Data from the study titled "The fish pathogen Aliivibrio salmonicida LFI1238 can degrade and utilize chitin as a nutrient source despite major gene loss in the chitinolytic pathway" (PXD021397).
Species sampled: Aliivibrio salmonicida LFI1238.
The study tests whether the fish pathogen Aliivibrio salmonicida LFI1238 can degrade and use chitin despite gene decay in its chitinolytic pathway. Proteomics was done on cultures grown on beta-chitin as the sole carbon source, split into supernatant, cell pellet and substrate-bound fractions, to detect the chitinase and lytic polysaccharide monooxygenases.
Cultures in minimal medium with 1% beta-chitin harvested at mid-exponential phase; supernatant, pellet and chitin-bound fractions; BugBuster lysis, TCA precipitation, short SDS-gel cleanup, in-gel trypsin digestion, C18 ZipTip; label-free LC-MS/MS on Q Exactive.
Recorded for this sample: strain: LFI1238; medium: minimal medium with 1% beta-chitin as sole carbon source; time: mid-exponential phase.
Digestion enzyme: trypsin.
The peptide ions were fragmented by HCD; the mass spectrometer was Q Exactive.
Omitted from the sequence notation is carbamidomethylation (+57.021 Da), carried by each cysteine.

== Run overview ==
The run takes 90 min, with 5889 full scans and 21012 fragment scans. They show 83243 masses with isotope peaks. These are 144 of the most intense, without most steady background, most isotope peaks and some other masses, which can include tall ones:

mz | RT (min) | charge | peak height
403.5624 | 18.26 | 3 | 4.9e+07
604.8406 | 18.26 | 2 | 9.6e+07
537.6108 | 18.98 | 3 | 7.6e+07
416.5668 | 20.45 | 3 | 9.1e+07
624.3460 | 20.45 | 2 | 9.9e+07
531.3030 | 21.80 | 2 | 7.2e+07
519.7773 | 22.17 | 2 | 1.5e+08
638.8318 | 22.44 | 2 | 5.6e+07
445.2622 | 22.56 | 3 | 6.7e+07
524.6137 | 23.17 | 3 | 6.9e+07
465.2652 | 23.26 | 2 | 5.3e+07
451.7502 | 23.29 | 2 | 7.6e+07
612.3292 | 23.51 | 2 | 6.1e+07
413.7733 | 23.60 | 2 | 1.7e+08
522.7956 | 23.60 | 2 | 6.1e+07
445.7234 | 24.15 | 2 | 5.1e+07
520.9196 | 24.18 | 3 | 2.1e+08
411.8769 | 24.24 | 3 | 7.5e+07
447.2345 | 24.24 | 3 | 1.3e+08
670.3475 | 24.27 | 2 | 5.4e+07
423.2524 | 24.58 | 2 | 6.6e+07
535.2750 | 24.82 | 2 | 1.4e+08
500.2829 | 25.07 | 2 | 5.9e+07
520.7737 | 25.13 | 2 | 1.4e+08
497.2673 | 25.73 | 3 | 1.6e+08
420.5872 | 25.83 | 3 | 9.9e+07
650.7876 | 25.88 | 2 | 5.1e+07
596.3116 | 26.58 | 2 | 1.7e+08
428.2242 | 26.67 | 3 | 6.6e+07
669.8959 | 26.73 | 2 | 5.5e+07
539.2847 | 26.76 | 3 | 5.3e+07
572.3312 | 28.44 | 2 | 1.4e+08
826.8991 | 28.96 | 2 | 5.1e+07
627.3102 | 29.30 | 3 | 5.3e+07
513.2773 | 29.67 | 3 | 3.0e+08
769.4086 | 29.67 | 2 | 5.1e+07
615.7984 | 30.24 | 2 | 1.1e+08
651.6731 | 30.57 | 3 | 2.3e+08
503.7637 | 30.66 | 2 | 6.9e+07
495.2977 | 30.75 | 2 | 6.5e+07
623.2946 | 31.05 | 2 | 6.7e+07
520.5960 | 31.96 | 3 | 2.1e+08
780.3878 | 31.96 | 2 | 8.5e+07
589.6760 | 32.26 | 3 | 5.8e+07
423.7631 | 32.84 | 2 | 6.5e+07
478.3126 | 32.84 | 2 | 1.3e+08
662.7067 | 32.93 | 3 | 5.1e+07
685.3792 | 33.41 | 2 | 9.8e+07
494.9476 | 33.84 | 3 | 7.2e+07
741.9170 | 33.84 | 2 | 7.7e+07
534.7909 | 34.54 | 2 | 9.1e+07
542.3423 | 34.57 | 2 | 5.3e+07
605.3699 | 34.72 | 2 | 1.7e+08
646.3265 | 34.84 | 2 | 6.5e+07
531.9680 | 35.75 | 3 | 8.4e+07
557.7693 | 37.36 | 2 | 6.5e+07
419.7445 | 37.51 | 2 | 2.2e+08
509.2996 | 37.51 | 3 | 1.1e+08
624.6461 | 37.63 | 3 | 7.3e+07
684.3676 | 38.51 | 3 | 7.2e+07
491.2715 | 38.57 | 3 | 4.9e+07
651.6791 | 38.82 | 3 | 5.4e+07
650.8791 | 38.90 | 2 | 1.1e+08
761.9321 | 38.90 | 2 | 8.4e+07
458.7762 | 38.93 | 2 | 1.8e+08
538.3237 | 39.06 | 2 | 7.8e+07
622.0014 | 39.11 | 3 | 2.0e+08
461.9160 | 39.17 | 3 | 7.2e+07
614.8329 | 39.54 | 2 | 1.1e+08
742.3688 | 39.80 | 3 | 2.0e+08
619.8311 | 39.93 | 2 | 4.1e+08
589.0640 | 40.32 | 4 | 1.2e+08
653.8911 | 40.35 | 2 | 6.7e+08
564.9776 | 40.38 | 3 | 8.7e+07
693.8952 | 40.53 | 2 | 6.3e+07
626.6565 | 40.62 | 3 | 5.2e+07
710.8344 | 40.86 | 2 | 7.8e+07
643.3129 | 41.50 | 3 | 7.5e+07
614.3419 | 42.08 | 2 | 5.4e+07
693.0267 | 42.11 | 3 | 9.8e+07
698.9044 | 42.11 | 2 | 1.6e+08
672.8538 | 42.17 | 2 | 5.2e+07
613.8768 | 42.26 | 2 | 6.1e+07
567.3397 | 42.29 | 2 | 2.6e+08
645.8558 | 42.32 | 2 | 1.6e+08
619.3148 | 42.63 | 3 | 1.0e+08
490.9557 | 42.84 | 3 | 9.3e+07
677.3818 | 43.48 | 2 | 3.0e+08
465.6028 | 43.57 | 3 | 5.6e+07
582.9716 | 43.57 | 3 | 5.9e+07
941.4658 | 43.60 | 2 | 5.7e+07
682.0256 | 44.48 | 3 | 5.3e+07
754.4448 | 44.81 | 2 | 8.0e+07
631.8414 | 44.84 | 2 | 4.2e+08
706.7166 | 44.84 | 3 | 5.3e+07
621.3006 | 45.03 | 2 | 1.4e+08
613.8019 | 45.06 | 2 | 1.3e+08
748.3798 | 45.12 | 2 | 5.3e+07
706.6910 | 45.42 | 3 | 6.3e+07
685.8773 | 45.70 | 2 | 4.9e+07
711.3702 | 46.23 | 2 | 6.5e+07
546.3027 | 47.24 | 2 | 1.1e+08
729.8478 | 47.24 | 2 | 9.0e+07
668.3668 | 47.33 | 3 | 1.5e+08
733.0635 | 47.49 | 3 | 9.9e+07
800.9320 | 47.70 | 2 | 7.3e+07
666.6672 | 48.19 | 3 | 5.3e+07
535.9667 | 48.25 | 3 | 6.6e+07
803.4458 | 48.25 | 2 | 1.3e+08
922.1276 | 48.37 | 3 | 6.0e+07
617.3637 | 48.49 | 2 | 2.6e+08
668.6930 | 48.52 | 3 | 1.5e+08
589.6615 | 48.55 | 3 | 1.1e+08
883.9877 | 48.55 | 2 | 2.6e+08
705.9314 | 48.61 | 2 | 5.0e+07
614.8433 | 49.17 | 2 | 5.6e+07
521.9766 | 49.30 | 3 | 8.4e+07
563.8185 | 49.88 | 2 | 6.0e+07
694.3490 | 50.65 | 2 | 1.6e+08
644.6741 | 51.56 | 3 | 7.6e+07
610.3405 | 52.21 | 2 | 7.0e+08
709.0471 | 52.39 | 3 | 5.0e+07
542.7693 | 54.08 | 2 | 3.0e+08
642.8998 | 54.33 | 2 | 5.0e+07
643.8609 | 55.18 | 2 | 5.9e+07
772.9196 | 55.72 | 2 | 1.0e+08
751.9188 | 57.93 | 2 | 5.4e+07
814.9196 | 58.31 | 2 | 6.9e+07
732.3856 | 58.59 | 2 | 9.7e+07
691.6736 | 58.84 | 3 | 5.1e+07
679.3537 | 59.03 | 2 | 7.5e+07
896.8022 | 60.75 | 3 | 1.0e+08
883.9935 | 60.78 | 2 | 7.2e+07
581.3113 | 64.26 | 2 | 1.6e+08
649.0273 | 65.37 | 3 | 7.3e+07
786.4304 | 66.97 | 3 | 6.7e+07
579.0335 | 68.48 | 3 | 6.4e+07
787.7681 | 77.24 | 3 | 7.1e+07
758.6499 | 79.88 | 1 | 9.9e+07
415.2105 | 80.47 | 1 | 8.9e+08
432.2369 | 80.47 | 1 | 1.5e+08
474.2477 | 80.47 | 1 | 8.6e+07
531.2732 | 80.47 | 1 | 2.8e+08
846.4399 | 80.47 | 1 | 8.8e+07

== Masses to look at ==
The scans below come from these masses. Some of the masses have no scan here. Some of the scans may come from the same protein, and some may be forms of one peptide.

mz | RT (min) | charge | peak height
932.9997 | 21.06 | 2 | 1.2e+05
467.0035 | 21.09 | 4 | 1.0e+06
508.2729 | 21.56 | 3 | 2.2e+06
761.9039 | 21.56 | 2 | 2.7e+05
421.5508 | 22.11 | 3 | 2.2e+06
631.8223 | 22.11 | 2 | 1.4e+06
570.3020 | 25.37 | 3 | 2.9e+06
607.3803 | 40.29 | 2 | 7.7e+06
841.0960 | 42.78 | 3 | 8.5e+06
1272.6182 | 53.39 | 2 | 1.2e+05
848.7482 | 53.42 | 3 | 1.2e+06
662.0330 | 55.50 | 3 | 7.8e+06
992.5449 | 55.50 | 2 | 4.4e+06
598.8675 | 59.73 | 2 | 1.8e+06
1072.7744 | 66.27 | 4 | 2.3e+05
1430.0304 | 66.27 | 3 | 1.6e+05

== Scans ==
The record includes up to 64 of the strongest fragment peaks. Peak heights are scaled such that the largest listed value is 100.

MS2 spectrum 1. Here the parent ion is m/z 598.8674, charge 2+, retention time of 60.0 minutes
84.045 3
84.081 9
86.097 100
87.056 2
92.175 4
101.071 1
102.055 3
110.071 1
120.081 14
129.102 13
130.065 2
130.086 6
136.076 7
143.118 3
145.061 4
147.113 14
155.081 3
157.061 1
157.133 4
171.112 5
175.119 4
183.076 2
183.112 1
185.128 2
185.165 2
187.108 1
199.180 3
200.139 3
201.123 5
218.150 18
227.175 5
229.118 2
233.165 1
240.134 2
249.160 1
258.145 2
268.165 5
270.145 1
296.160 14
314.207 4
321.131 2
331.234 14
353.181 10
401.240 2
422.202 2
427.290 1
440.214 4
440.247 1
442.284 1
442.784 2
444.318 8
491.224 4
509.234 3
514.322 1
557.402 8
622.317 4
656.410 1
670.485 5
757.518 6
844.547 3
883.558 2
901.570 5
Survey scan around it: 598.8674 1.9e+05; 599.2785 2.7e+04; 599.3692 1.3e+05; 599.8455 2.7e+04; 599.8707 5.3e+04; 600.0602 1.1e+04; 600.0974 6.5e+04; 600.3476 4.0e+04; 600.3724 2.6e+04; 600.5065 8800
What each peak is:
m/z 147.113: y1 +K
m/z 218.150: y2 +A
m/z 331.234: y3 +I
m/z 444.318: y4 +I
m/z 557.402: y5 +L
m/z 670.485: y6 +L
m/z 757.518: y7 +S
m/z 844.547: y8 +S
m/z 901.570: y9 +G
m/z 183.076: b2 +[Gln->pyro-Glu]-QA
m/z 296.160: b3 +L
m/z 353.181: b4 +G
m/z 440.214: b5 +S
m/z 129.102: y1-H2O
m/z 130.086: y1-NH3
m/z 200.139: y2-H2O
m/z 201.123: y2-NH3
m/z 314.207: y3-NH3
m/z 427.290: y4-NH3
m/z 883.558: y9-H2O
m/z 442.284: y9-H2O++
m/z 422.202: b5-H2O
m/z 509.234: b6-H2O
m/z 622.317: b7-H2O
m/z 84.045: a1
m/z 155.081: a2
m/z 268.165: a3
m/z 143.118: internal-LG-CO
m/z 145.061: internal-GS
m/z 157.133: internal-AL-CO
m/z 171.112: internal-LG
m/z 185.128: internal-AL
m/z 199.180: internal-LL-CO
m/z 227.175: internal-LL
m/z 240.134: internal-LGS-H2O
m/z 258.145: internal-LGS
m/z 401.240: internal-SSLL
m/z 84.081: immonium K-NH3
m/z 86.097: immonium L/I
m/z 101.071: immonium Q
Peptide: [Gln->pyro-Glu]-QALGSSLLIIAK [high]

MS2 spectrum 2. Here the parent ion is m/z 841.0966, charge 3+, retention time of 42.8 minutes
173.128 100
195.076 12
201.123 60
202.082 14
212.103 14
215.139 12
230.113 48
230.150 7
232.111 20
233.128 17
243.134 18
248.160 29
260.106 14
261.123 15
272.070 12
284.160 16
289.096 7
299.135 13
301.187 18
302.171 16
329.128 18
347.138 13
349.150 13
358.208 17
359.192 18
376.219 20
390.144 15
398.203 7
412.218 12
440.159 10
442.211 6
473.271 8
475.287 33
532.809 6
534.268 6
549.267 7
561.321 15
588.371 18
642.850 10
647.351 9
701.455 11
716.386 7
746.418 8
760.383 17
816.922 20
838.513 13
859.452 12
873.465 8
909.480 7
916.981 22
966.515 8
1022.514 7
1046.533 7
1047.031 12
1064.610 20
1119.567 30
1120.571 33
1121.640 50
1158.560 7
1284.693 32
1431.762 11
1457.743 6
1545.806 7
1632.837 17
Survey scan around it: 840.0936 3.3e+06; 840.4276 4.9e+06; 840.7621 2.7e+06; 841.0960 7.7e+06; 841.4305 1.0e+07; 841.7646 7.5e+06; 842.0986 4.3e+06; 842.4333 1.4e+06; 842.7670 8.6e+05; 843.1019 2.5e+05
What each peak is:
m/z 248.160: y2 +TK
m/z 376.219: y3 +Q
m/z 475.287: y4 +V
m/z 588.371: y5 +I
m/z 701.455: y6 +L
m/z 838.513: y7 +H
m/z 1064.610: y9 +PE
m/z 532.809: y9++
m/z 1121.640: y10 +G
m/z 561.321: y10++
m/z 1284.693: y11 +Y
m/z 642.850: y11++
m/z 1431.762: y12 +F
m/z 716.386: y12++
m/z 1545.806: y13 +N
m/z 1632.837: y14 +S
m/z 816.922: y14++
m/z 873.465: y15++ +I
m/z 916.981: y16++ +S
m/z 966.515: y17++ +V
m/z 1046.533: y18++ +C
m/z 201.123: b2 +SL
m/z 302.171: b3 +T
m/z 230.150: y2-H2O
m/z 358.208: y3-H2O
m/z 359.192: y3-NH3
m/z 284.160: b3-H2O
m/z 412.218: b4-H2O
m/z 173.128: a2
m/z 202.082: internal-SN
m/z 212.103: internal-TQ-H2O
m/z 215.139: internal-LT
m/z 230.113: internal-TQ
m/z 232.111: internal-CV-CO
m/z 260.106: internal-CV
m/z 289.096: internal-QC
m/z 329.128: internal-CVS-H2O
m/z 347.138: internal-CVS
m/z 349.150: internal-SNF
m/z 390.144: internal-TQC
m/z 1047.031: y18++ isotope
Peptide: SLTQCVSISNFYGPEHLIVQTK [high]

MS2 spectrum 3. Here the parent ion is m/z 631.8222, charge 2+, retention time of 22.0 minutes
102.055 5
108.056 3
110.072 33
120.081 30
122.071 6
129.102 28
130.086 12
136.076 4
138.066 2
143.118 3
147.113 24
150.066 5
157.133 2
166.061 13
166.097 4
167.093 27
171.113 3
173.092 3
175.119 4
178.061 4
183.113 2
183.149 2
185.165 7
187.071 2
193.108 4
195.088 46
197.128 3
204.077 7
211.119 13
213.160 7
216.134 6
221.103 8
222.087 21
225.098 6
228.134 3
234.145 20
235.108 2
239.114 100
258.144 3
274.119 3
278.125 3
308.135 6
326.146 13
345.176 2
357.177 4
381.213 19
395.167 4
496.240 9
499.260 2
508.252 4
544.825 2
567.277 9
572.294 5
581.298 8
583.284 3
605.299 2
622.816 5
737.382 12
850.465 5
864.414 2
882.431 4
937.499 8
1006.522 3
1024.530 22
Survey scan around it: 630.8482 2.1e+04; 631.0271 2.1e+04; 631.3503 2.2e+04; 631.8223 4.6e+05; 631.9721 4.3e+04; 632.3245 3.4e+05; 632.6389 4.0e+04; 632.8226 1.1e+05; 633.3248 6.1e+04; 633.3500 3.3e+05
What each peak is:
m/z 147.113: y1 +K
m/z 234.145: y2 +S
m/z 381.213: y3 +F
m/z 496.240: y4 +D
m/z 567.277: y5 +A
m/z 737.382: y7 +GL
m/z 850.465: y8 +L
m/z 937.499: y9 +S
m/z 1024.530: y10 +S
m/z 581.298: y11++ +H
m/z 239.114: b2 +TH
m/z 326.146: b3 +S
m/z 583.284: b6 +SLG
m/z 882.431: b9 +LAD
m/z 129.102: y1-H2O
m/z 130.086: y1-NH3
m/z 216.134: y2-H2O
m/z 1006.522: y10-H2O
m/z 572.294: y11-H2O++
m/z 221.103: b2-H2O
m/z 308.135: b3-H2O
m/z 395.167: b4-H2O
m/z 508.252: b5-H2O
m/z 864.414: b9-H2O
m/z 211.119: a2
m/z 622.816: precursor-H2O++
m/z 143.118: internal-LG-CO
m/z 171.113: internal-LG
m/z 187.071: internal-AD
m/z 225.098: internal-HS
m/z 235.108: internal-FS
m/z 258.144: internal-SLG
m/z 345.176: internal-SSLG
m/z 357.177: internal-GLAD
m/z 110.072: immonium H
m/z 120.081: immonium F
Peptide: THSSLGLADFSK [high]

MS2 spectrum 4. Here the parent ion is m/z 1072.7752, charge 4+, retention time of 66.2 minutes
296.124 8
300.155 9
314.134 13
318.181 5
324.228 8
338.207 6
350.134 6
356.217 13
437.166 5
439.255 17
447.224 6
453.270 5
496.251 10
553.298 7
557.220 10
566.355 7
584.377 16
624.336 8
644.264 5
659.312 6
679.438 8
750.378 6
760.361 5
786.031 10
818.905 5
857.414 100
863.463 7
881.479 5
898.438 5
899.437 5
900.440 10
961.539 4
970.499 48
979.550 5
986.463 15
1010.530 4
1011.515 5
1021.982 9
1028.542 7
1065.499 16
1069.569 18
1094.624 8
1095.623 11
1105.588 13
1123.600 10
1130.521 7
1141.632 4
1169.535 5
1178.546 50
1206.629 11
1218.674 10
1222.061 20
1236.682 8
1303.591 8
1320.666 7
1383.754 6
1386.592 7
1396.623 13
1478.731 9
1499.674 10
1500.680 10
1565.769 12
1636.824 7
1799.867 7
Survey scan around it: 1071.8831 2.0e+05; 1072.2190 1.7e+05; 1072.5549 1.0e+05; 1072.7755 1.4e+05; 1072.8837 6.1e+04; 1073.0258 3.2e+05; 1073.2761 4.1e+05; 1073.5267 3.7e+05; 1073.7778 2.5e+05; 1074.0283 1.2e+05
What each peak is:
m/z 496.251: y4
m/z 659.312: y5 +Y
m/z 760.361: y6 +T
m/z 857.414: y7 +P
m/z 970.499: y8 +L
m/z 1069.569: y9 +V
m/z 1206.629: y10 +H
m/z 1320.666: y11 +N
m/z 1478.731: y13 +GT
m/z 1565.769: y14 +S
m/z 818.905: y15++ +A
m/z 1799.867: y16 +Y
m/z 900.440: y16++
m/z 986.463: y18++ +GD
m/z 1021.982: y19++ +A
m/z 1065.499: y20++ +S
m/z 1178.546: y22++ +PE
m/z 786.031: y22+++
m/z 1222.061: y23++ +S
m/z 1303.591: y24++ +Y
m/z 1396.623: y26++ +GE
m/z 356.217: b3 +ELL
m/z 453.270: b4 +P
m/z 566.355: b5 +L
m/z 679.438: b6 +L
m/z 979.550: b9 +DNA
m/z 1123.600: b11 +GS
m/z 1236.682: b12 +I
m/z 1383.754: b13 +F
m/z 1169.535: y22-H2O++
m/z 338.207: b3-H2O
m/z 961.539: b9-H2O
m/z 1105.588: b11-H2O
m/z 1218.674: b12-H2O
m/z 296.124: internal-SPE-H2O
m/z 300.155: internal-LGE
m/z 314.134: internal-SPE
m/z 318.181: internal-FLG
m/z 324.228: internal-LLP
m/z 350.134: internal-GEY
m/z 437.166: internal-GEYS
m/z 439.255: internal-PLLD
m/z 447.224: internal-FLGE
m/z 553.298: internal-PLLDN
m/z 557.220: internal-PESAGD
m/z 624.336: internal-PLLDNA
Peptide: ELLPLLDNAGSIFLGEYSPESAGDYASGTNHVLPTYGYTR [high]

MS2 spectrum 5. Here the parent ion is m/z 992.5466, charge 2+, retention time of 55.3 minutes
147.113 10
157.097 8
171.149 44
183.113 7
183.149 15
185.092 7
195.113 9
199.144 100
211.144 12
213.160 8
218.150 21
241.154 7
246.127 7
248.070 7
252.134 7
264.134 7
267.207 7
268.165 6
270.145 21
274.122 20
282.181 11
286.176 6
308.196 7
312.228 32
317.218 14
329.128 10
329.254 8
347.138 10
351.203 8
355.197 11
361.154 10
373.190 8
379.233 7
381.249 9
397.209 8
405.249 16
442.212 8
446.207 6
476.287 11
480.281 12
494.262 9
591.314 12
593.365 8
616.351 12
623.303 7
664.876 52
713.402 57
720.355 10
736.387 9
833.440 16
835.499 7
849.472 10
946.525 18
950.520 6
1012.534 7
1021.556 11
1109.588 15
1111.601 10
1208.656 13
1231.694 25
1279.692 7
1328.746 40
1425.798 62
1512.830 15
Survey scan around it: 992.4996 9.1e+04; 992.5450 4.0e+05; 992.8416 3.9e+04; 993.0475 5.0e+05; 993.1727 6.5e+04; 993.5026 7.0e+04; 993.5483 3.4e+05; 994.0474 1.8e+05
What each peak is:
m/z 147.113: y1 +K
m/z 218.150: y2 +A
m/z 317.218: y3 +V
m/z 480.281: y4 +Y
m/z 593.365: y5 +L
m/z 835.499: y7 +EI
m/z 950.520: y8 +D
m/z 1021.556: y9 +A
m/z 1231.694: y11 +PI
m/z 616.351: y11++
m/z 1328.746: y12 +P
m/z 664.876: y12++
m/z 1425.798: y13 +P
m/z 713.402: y13++
m/z 1512.830: y14 +S
m/z 199.144: b2 +VV
m/z 312.228: b3 +L
m/z 171.149: a2
m/z 157.097: internal-SP-CO
m/z 183.149: internal-PI-CO
m/z 185.092: internal-SP
m/z 195.113: internal-PP
m/z 211.144: internal-PI
m/z 213.160: internal-VL
m/z 246.127: internal-LC-CO
m/z 248.070: internal-CS
m/z 274.122: internal-LC
m/z 282.181: internal-PIA
m/z 308.196: internal-PPI
m/z 361.154: internal-LCS
m/z 373.190: internal-VLC
m/z 379.233: internal-PPIA
m/z 397.209: internal-PIAD
m/z 405.249: internal-PPPI
m/z 476.287: internal-PPPIA
m/z 494.262: internal-PPIAD
m/z 591.314: internal-PPPIAD
m/z 623.303: internal-PPIADE
Peptide: VVLCSPPPIADEILYVAK [high]

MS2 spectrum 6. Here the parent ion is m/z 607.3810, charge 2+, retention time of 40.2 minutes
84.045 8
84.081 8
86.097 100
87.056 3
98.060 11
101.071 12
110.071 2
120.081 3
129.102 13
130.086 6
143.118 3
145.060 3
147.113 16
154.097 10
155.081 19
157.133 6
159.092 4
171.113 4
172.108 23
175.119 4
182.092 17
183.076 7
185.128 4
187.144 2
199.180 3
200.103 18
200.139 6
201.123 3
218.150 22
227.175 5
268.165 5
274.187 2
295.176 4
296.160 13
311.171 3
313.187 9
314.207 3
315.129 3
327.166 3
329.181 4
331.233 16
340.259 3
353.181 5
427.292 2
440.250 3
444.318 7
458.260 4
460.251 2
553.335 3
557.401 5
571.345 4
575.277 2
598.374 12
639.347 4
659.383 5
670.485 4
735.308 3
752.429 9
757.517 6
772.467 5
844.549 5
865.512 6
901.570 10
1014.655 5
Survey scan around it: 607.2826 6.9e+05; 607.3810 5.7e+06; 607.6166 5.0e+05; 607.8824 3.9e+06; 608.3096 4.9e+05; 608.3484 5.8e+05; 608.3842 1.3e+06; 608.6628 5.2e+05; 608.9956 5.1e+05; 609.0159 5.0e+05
Against scan 1, the neutral mass is about 17.03 Da heavier. Recurring here: that scan's y2, y3, y4, y5, y6, y7, y8 and y9. Shifted by that mass: that scan's b2 to 200.103, b3 to 313.187.
What each peak is:
m/z 147.113: y1 +K
m/z 218.150: y2 +A
m/z 331.233: y3 +I
m/z 444.318: y4 +I
m/z 557.401: y5 +L
m/z 670.485: y6 +L
m/z 757.517: y7 +S
m/z 844.549: y8 +S
m/z 901.570: y9 +G
m/z 1014.655: y10 +L
m/z 200.103: b2 +QA
m/z 313.187: b3 +L
m/z 129.102: y1-H2O
m/z 130.086: y1-NH3
m/z 200.139: y2-H2O
m/z 201.123: y2-NH3
m/z 314.207: y3-NH3
m/z 427.292: y4-NH3
m/z 182.092: b2-H2O
m/z 183.076: b2-NH3
m/z 295.176: b3-H2O
m/z 296.160: b3-NH3
m/z 353.181: b4-NH3
m/z 639.347: b7-H2O
m/z 752.429: b8-H2O
m/z 865.512: b9-H2O
m/z 101.071: a1
m/z 172.108: a2
m/z 598.374: precursor-H2O++
m/z 143.118: internal-LG-CO
m/z 145.060: internal-GS
m/z 157.133: internal-AL-CO
m/z 171.113: internal-LG
m/z 185.128: internal-AL
m/z 199.180: internal-LL-CO
m/z 227.175: internal-LL
m/z 329.181: internal-ALGS
m/z 340.259: internal-LLI
m/z 84.045: immonium Q-NH3
m/z 84.081: immonium K-NH3
m/z 86.097: immonium L/I
Peptide: QALGSSLLIIAK [high]

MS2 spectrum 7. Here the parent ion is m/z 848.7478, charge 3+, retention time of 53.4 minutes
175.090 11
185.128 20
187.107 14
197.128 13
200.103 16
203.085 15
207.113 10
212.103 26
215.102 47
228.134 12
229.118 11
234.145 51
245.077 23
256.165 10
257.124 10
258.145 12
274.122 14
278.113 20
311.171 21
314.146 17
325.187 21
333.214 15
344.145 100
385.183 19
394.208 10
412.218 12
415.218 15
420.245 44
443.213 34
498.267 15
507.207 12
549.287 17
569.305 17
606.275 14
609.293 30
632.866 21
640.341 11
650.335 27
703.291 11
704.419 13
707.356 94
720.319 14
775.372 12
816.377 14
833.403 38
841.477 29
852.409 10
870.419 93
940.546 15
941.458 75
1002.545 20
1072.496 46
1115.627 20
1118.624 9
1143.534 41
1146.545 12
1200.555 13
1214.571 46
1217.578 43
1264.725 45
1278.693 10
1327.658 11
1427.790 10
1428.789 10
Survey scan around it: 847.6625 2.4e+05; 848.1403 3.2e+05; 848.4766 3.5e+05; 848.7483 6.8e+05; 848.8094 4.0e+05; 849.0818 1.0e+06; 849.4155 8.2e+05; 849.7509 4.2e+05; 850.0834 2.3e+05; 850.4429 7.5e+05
What each peak is:
m/z 234.145: y2 +SK
m/z 333.214: y3 +V
m/z 420.245: y4 +S
m/z 549.287: y5 +E
m/z 650.335: y6 +T
m/z 707.356: y7 +G
m/z 870.419: y8 +Y
m/z 941.458: y9 +A
m/z 1072.496: y10 +M
m/z 1143.534: y11 +A
m/z 1214.571: y12 +A
m/z 1327.658: y13 +I
m/z 215.102: b2 +VD
m/z 344.145: b3 +E
m/z 443.213: b4 +V
m/z 606.275: b5 +Y
m/z 720.319: b6 +N
m/z 833.403: b7 +I
m/z 1146.545: b11
m/z 1217.578: b12 +A
m/z 852.409: y8-H2O
m/z 703.291: b6-NH3
m/z 816.377: b7-NH3
m/z 1200.555: b12-NH3
m/z 187.107: a2
m/z 415.218: a4
m/z 175.090: internal-AM-CO
m/z 185.128: internal-AI
m/z 200.103: internal-AQ
m/z 203.085: internal-AM
m/z 228.134: internal-NI
m/z 229.118: internal-EV
m/z 245.077: internal-DE
m/z 256.165: internal-AIA
m/z 257.124: internal-GAQ
m/z 274.122: internal-AAM
m/z 278.113: internal-YN
m/z 314.146: internal-GGAQ
m/z 507.207: internal-DEVY
Peptide: VDEVYNIGGAQAIAAMAYGTESVSK [high]
Another precursor seems to contribute: KMPVNTLFALYPNLVHTLTLEK/3 at m/z 848.14, with y6 704.419, y7 841.477, y8 940.546, b9 1002.545, b10 1115.627, y11 1264.725, b11 1278.693, y12 1427.790

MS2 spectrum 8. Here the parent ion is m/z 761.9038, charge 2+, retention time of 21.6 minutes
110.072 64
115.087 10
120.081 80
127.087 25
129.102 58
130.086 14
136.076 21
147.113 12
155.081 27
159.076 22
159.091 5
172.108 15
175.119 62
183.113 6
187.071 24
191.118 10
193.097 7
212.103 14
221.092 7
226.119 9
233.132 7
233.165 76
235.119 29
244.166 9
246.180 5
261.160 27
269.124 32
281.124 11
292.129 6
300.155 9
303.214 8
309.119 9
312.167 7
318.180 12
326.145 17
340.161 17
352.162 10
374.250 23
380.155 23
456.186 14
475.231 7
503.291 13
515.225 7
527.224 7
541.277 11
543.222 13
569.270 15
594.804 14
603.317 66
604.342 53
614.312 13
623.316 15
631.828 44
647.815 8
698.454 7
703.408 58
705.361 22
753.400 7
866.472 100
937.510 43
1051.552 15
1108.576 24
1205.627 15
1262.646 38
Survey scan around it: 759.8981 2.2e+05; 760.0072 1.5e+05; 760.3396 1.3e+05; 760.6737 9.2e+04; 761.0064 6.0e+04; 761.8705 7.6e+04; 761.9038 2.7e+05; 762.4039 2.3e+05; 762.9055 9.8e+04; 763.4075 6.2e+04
What each peak is:
m/z 175.119: y1 +R
m/z 303.214: y2 +K
m/z 374.250: y3 +A
m/z 503.291: y4 +E
m/z 604.342: y5 +T
m/z 703.408: y6 +V
m/z 866.472: y7 +Y
m/z 937.510: y8 +A
m/z 1051.552: y9 +N
m/z 1108.576: y10 +G
m/z 1205.627: y11 +P
m/z 603.317: y11++
m/z 1262.646: y12 +G
m/z 631.828: y12++
m/z 705.361: y13++ +F
m/z 261.160: b2 +IF
m/z 318.180: b3 +G
m/z 594.804: y11-NH3++
m/z 623.316: y12-NH3++
m/z 569.270: b6-NH3
m/z 233.165: a2
m/z 127.087: internal-GP-CO
m/z 155.081: internal-GP
m/z 212.103: internal-GPG
m/z 269.124: internal-PGN
m/z 326.145: internal-GPGN
m/z 340.161: internal-PGNA
m/z 120.081: immonium F
m/z 136.076: immonium Y
Peptide: IFGPGNAYVTEAKR [high]

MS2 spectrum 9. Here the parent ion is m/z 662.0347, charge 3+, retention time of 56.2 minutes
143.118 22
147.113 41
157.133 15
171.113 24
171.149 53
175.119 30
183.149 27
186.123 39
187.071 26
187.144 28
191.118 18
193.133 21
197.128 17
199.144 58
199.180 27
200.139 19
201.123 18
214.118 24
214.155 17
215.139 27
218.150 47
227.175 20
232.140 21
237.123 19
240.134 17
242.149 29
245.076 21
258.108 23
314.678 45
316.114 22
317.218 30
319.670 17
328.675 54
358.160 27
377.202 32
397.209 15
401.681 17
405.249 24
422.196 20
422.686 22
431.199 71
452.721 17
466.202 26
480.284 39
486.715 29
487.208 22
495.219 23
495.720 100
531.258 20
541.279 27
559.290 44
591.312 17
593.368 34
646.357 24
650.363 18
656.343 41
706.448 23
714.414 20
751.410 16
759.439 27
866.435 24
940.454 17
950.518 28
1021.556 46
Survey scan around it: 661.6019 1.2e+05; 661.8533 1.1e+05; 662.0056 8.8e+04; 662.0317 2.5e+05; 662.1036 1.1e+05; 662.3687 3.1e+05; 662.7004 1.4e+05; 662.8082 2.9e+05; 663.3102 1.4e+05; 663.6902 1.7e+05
Same neutral mass as scan 5, in a different charge state. Recurring here: scan 5's b2, y1, y2, y3, y4, y5, y8 and y9.
What each peak is:
m/z 147.113: y1 +K
m/z 218.150: y2 +A
m/z 317.218: y3 +V
m/z 480.284: y4 +Y
m/z 593.368: y5 +L
m/z 706.448: y6 +I
m/z 950.518: y8 +DE
m/z 1021.556: y9 +A
m/z 199.144: b2 +VV
m/z 559.290: b5 +LCS
m/z 656.343: b6 +P
m/z 200.139: y2-H2O
m/z 201.123: y2-NH3
m/z 541.279: b5-H2O
m/z 171.149: a2
m/z 316.114: internal-ADE
m/z 358.160: internal-DEI
m/z 397.209: internal-PIAD
m/z 405.249: internal-PPPI
m/z 591.312: internal-PPPIAD
Peptide: VVLCSPPPIADEILYVAK [high]

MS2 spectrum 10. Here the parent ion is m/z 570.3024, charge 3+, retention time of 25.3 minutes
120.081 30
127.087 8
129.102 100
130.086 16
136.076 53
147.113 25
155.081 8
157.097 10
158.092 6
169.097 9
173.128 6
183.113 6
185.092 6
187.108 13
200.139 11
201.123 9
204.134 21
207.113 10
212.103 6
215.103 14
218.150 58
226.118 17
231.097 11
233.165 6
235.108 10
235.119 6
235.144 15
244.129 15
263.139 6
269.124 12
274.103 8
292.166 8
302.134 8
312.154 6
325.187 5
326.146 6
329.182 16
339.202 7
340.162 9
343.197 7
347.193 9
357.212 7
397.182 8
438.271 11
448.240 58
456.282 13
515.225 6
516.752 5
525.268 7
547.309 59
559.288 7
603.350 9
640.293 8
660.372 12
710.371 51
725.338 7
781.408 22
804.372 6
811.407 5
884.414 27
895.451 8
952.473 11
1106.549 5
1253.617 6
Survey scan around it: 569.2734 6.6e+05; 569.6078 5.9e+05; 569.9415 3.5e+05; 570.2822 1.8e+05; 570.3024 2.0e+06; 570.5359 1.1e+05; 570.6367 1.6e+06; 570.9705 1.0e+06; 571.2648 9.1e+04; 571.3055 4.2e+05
What each peak is:
m/z 147.113: y1 +K
m/z 218.150: y2 +A
m/z 347.193: y3 +E
m/z 448.240: y4 +T
m/z 547.309: y5 +V
m/z 710.371: y6 +Y
m/z 781.408: y7 +A
m/z 895.451: y8 +N
m/z 952.473: y9 +G
m/z 525.268: y10++ +P
m/z 1106.549: y11 +G
m/z 1253.617: y12 +F
m/z 215.103: b2 +VD
m/z 343.197: b3 +K
m/z 456.282: b4 +I
m/z 603.350: b5 +F
m/z 660.372: b6 +G
m/z 129.102: y1-H2O
m/z 130.086: y1-NH3
m/z 200.139: y2-H2O
m/z 201.123: y2-NH3
m/z 329.182: y3-H2O
m/z 516.752: y10-NH3++
m/z 325.187: b3-H2O
m/z 438.271: b4-H2O
m/z 187.108: a2
m/z 127.087: internal-GP-CO
m/z 155.081: internal-GP
m/z 207.113: internal-AY-CO
m/z 212.103: internal-GPG
m/z 231.097: internal-TE
m/z 235.108: internal-AY
m/z 235.144: internal-YV-CO
m/z 244.129: internal-DK
m/z 263.139: internal-YV
m/z 269.124: internal-PGN
m/z 302.134: internal-TEA
m/z 326.146: internal-GPGN
m/z 340.162: internal-PGNA
m/z 357.212: internal-DKI
m/z 120.081: immonium F
m/z 136.076: immonium Y
Peptide: VDKIFGPGNAYVTEAK [high]

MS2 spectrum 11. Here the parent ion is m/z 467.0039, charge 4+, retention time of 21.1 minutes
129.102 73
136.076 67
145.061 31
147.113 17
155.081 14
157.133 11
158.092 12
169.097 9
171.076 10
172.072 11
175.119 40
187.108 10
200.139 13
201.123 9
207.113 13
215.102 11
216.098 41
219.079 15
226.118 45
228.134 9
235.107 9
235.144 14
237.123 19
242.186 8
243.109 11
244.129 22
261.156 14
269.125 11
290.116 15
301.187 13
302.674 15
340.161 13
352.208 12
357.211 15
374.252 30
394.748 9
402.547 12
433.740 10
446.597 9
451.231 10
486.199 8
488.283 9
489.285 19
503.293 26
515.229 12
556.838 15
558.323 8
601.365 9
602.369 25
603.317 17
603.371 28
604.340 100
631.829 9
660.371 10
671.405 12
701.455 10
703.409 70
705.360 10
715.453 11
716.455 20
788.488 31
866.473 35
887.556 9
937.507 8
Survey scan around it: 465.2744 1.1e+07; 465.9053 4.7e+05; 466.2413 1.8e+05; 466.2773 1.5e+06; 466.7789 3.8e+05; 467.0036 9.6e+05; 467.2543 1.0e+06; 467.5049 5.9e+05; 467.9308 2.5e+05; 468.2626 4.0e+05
Compared with scan 10, the neutral mass is about 156.10 Da heavier. The peaks in common include scan 10's b2 and b6. Moved by the same mass: scan 10's y2 to 374.252 (y3 here), y3 to 503.293 (y4 here), y4 to 604.340 (y5 here), y5 to 703.409 (y6 here), y6 to 866.473 (y7 here).
What each peak is:
m/z 175.119: y1 +R
m/z 374.252: y3 +AK
m/z 503.293: y4 +E
m/z 604.340: y5 +T
m/z 302.674: y5++
m/z 703.409: y6 +V
m/z 352.208: y6++
m/z 235.144: y6+++
m/z 866.473: y7 +Y
m/z 433.740: y7++
m/z 937.507: y8 +A
m/z 603.317: y11++ +PGN
m/z 402.547: y11+++
m/z 631.829: y12++ +G
m/z 705.360: y13++ +F
m/z 215.102: b2 +VD
m/z 660.371: b6
m/z 158.092: y1-NH3
m/z 187.108: a2
m/z 155.081: internal-GP
m/z 172.072: internal-GN
m/z 200.139: internal-AK
m/z 201.123: internal-VT
m/z 207.113: internal-AY-CO
m/z 235.107: internal-AY
m/z 242.186: internal-KI
m/z 243.109: internal-GNA
m/z 244.129: internal-DK
m/z 269.125: internal-PGN
m/z 340.161: internal-PGNA
m/z 357.211: internal-DKI
m/z 136.076: immonium Y
Peptide: VDKIFGPGNAYVTEAKR [high]
Another precursor seems to contribute: M[Oxidation]AAPQVSAEILKK/3 at m/z 467.93, with y1 147.113, b2 219.079, b3 290.116, b5 515.229, y6 701.455, y7 788.488, y8 887.556

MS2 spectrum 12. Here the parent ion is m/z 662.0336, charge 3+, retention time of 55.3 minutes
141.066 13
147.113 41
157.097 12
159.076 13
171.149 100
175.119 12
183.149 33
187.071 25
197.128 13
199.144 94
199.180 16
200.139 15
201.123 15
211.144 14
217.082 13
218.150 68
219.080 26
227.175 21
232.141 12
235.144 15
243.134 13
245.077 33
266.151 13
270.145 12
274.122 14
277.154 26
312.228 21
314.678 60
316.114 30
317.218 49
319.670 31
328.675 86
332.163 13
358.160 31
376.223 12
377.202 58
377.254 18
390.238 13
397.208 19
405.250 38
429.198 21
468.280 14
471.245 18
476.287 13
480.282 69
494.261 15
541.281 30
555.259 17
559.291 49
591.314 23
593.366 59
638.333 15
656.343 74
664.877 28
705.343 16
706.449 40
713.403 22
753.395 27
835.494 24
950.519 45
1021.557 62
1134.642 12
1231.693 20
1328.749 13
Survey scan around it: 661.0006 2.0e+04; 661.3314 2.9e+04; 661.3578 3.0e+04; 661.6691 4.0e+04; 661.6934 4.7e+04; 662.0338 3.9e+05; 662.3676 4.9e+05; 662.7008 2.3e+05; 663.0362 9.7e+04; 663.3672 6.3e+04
Same neutral mass as scan 5, at another charge and at about the same time. Recurring here: scan 5's y5, y7, y8, y9, y11, y12, y12++ and y13++.
What each peak is:
m/z 147.113: y1 +K
m/z 218.150: y2 +A
m/z 317.218: y3 +V
m/z 480.282: y4 +Y
m/z 593.366: y5 +L
m/z 706.449: y6 +I
m/z 835.494: y7 +E
m/z 950.519: y8 +D
m/z 1021.557: y9 +A
m/z 1134.642: y10 +I
m/z 1231.693: y11 +P
m/z 1328.749: y12 +P
m/z 664.877: y12++
m/z 713.403: y13++ +P
m/z 199.144: b2 +VV
m/z 312.228: b3 +L
m/z 559.291: b5 +CS
m/z 656.343: b6 +P
m/z 753.395: b7 +P
m/z 200.139: y2-H2O
m/z 201.123: y2-NH3
m/z 541.281: b5-H2O
m/z 638.333: b6-H2O
m/z 171.149: a2
m/z 159.076: internal-AD-CO
m/z 183.149: internal-PI-CO
m/z 187.071: internal-AD
m/z 199.180: internal-IL-CO
m/z 211.144: internal-PI
m/z 217.082: internal-DE-CO
m/z 227.175: internal-IL
m/z 243.134: internal-EI
m/z 245.077: internal-DE
m/z 274.122: internal-LC
m/z 277.154: internal-LY
m/z 316.114: internal-ADE
m/z 358.160: internal-DEI
m/z 376.223: internal-LYV
m/z 390.238: internal-ILY
m/z 397.208: internal-PIAD
m/z 405.250: internal-PPPI
m/z 429.198: internal-IADE
m/z 471.245: internal-DEIL
m/z 476.287: internal-PPPIA
m/z 494.261: internal-PPIAD
m/z 591.314: internal-PPPIAD
Peptide: VVLCSPPPIADEILYVAK [high]

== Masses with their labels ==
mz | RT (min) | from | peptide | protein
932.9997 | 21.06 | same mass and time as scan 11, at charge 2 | VDKIFGPGNAYVTEAKR | hisD
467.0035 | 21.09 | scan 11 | VDKIFGPGNAYVTEAKR | hisD
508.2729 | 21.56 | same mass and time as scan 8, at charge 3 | IFGPGNAYVTEAKR | hisD
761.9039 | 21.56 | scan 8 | IFGPGNAYVTEAKR | hisD
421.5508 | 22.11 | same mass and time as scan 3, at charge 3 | THSSLGLADFSK | hisD
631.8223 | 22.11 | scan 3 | THSSLGLADFSK | hisD
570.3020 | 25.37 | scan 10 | VDKIFGPGNAYVTEAK | hisD
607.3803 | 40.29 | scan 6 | QALGSSLLIIAK | hisD
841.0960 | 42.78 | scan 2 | SLTQCVSISNFYGPEHLIVQTK | hisD
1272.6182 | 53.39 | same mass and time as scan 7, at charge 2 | VDEVYNIGGAQAIAAMAYGTESVSK | hisD
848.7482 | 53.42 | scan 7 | VDEVYNIGGAQAIAAMAYGTESVSK | hisD
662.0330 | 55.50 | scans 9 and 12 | VVLCSPPPIADEILYVAK | hisD
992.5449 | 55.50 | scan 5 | VVLCSPPPIADEILYVAK | hisD
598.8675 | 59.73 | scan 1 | [Gln->pyro-Glu]-QALGSSLLIIAK | hisD
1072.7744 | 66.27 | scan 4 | ELLPLLDNAGSIFLGEYSPESAGDYASGTNHVLPTYGYTR | hisD
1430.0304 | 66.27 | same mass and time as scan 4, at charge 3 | ELLPLLDNAGSIFLGEYSPESAGDYASGTNHVLPTYGYTR | hisD

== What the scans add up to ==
- Scans 1, 2, 3, 4, 5, 6, 7, 8, 9, 10, 11 and 12: 9 peptides of Histidinol dehydrogenase (hisD, B6EJ88). These scans cover residues 154-171, 175-216, 297-330 and 334-385 of its 431 residues.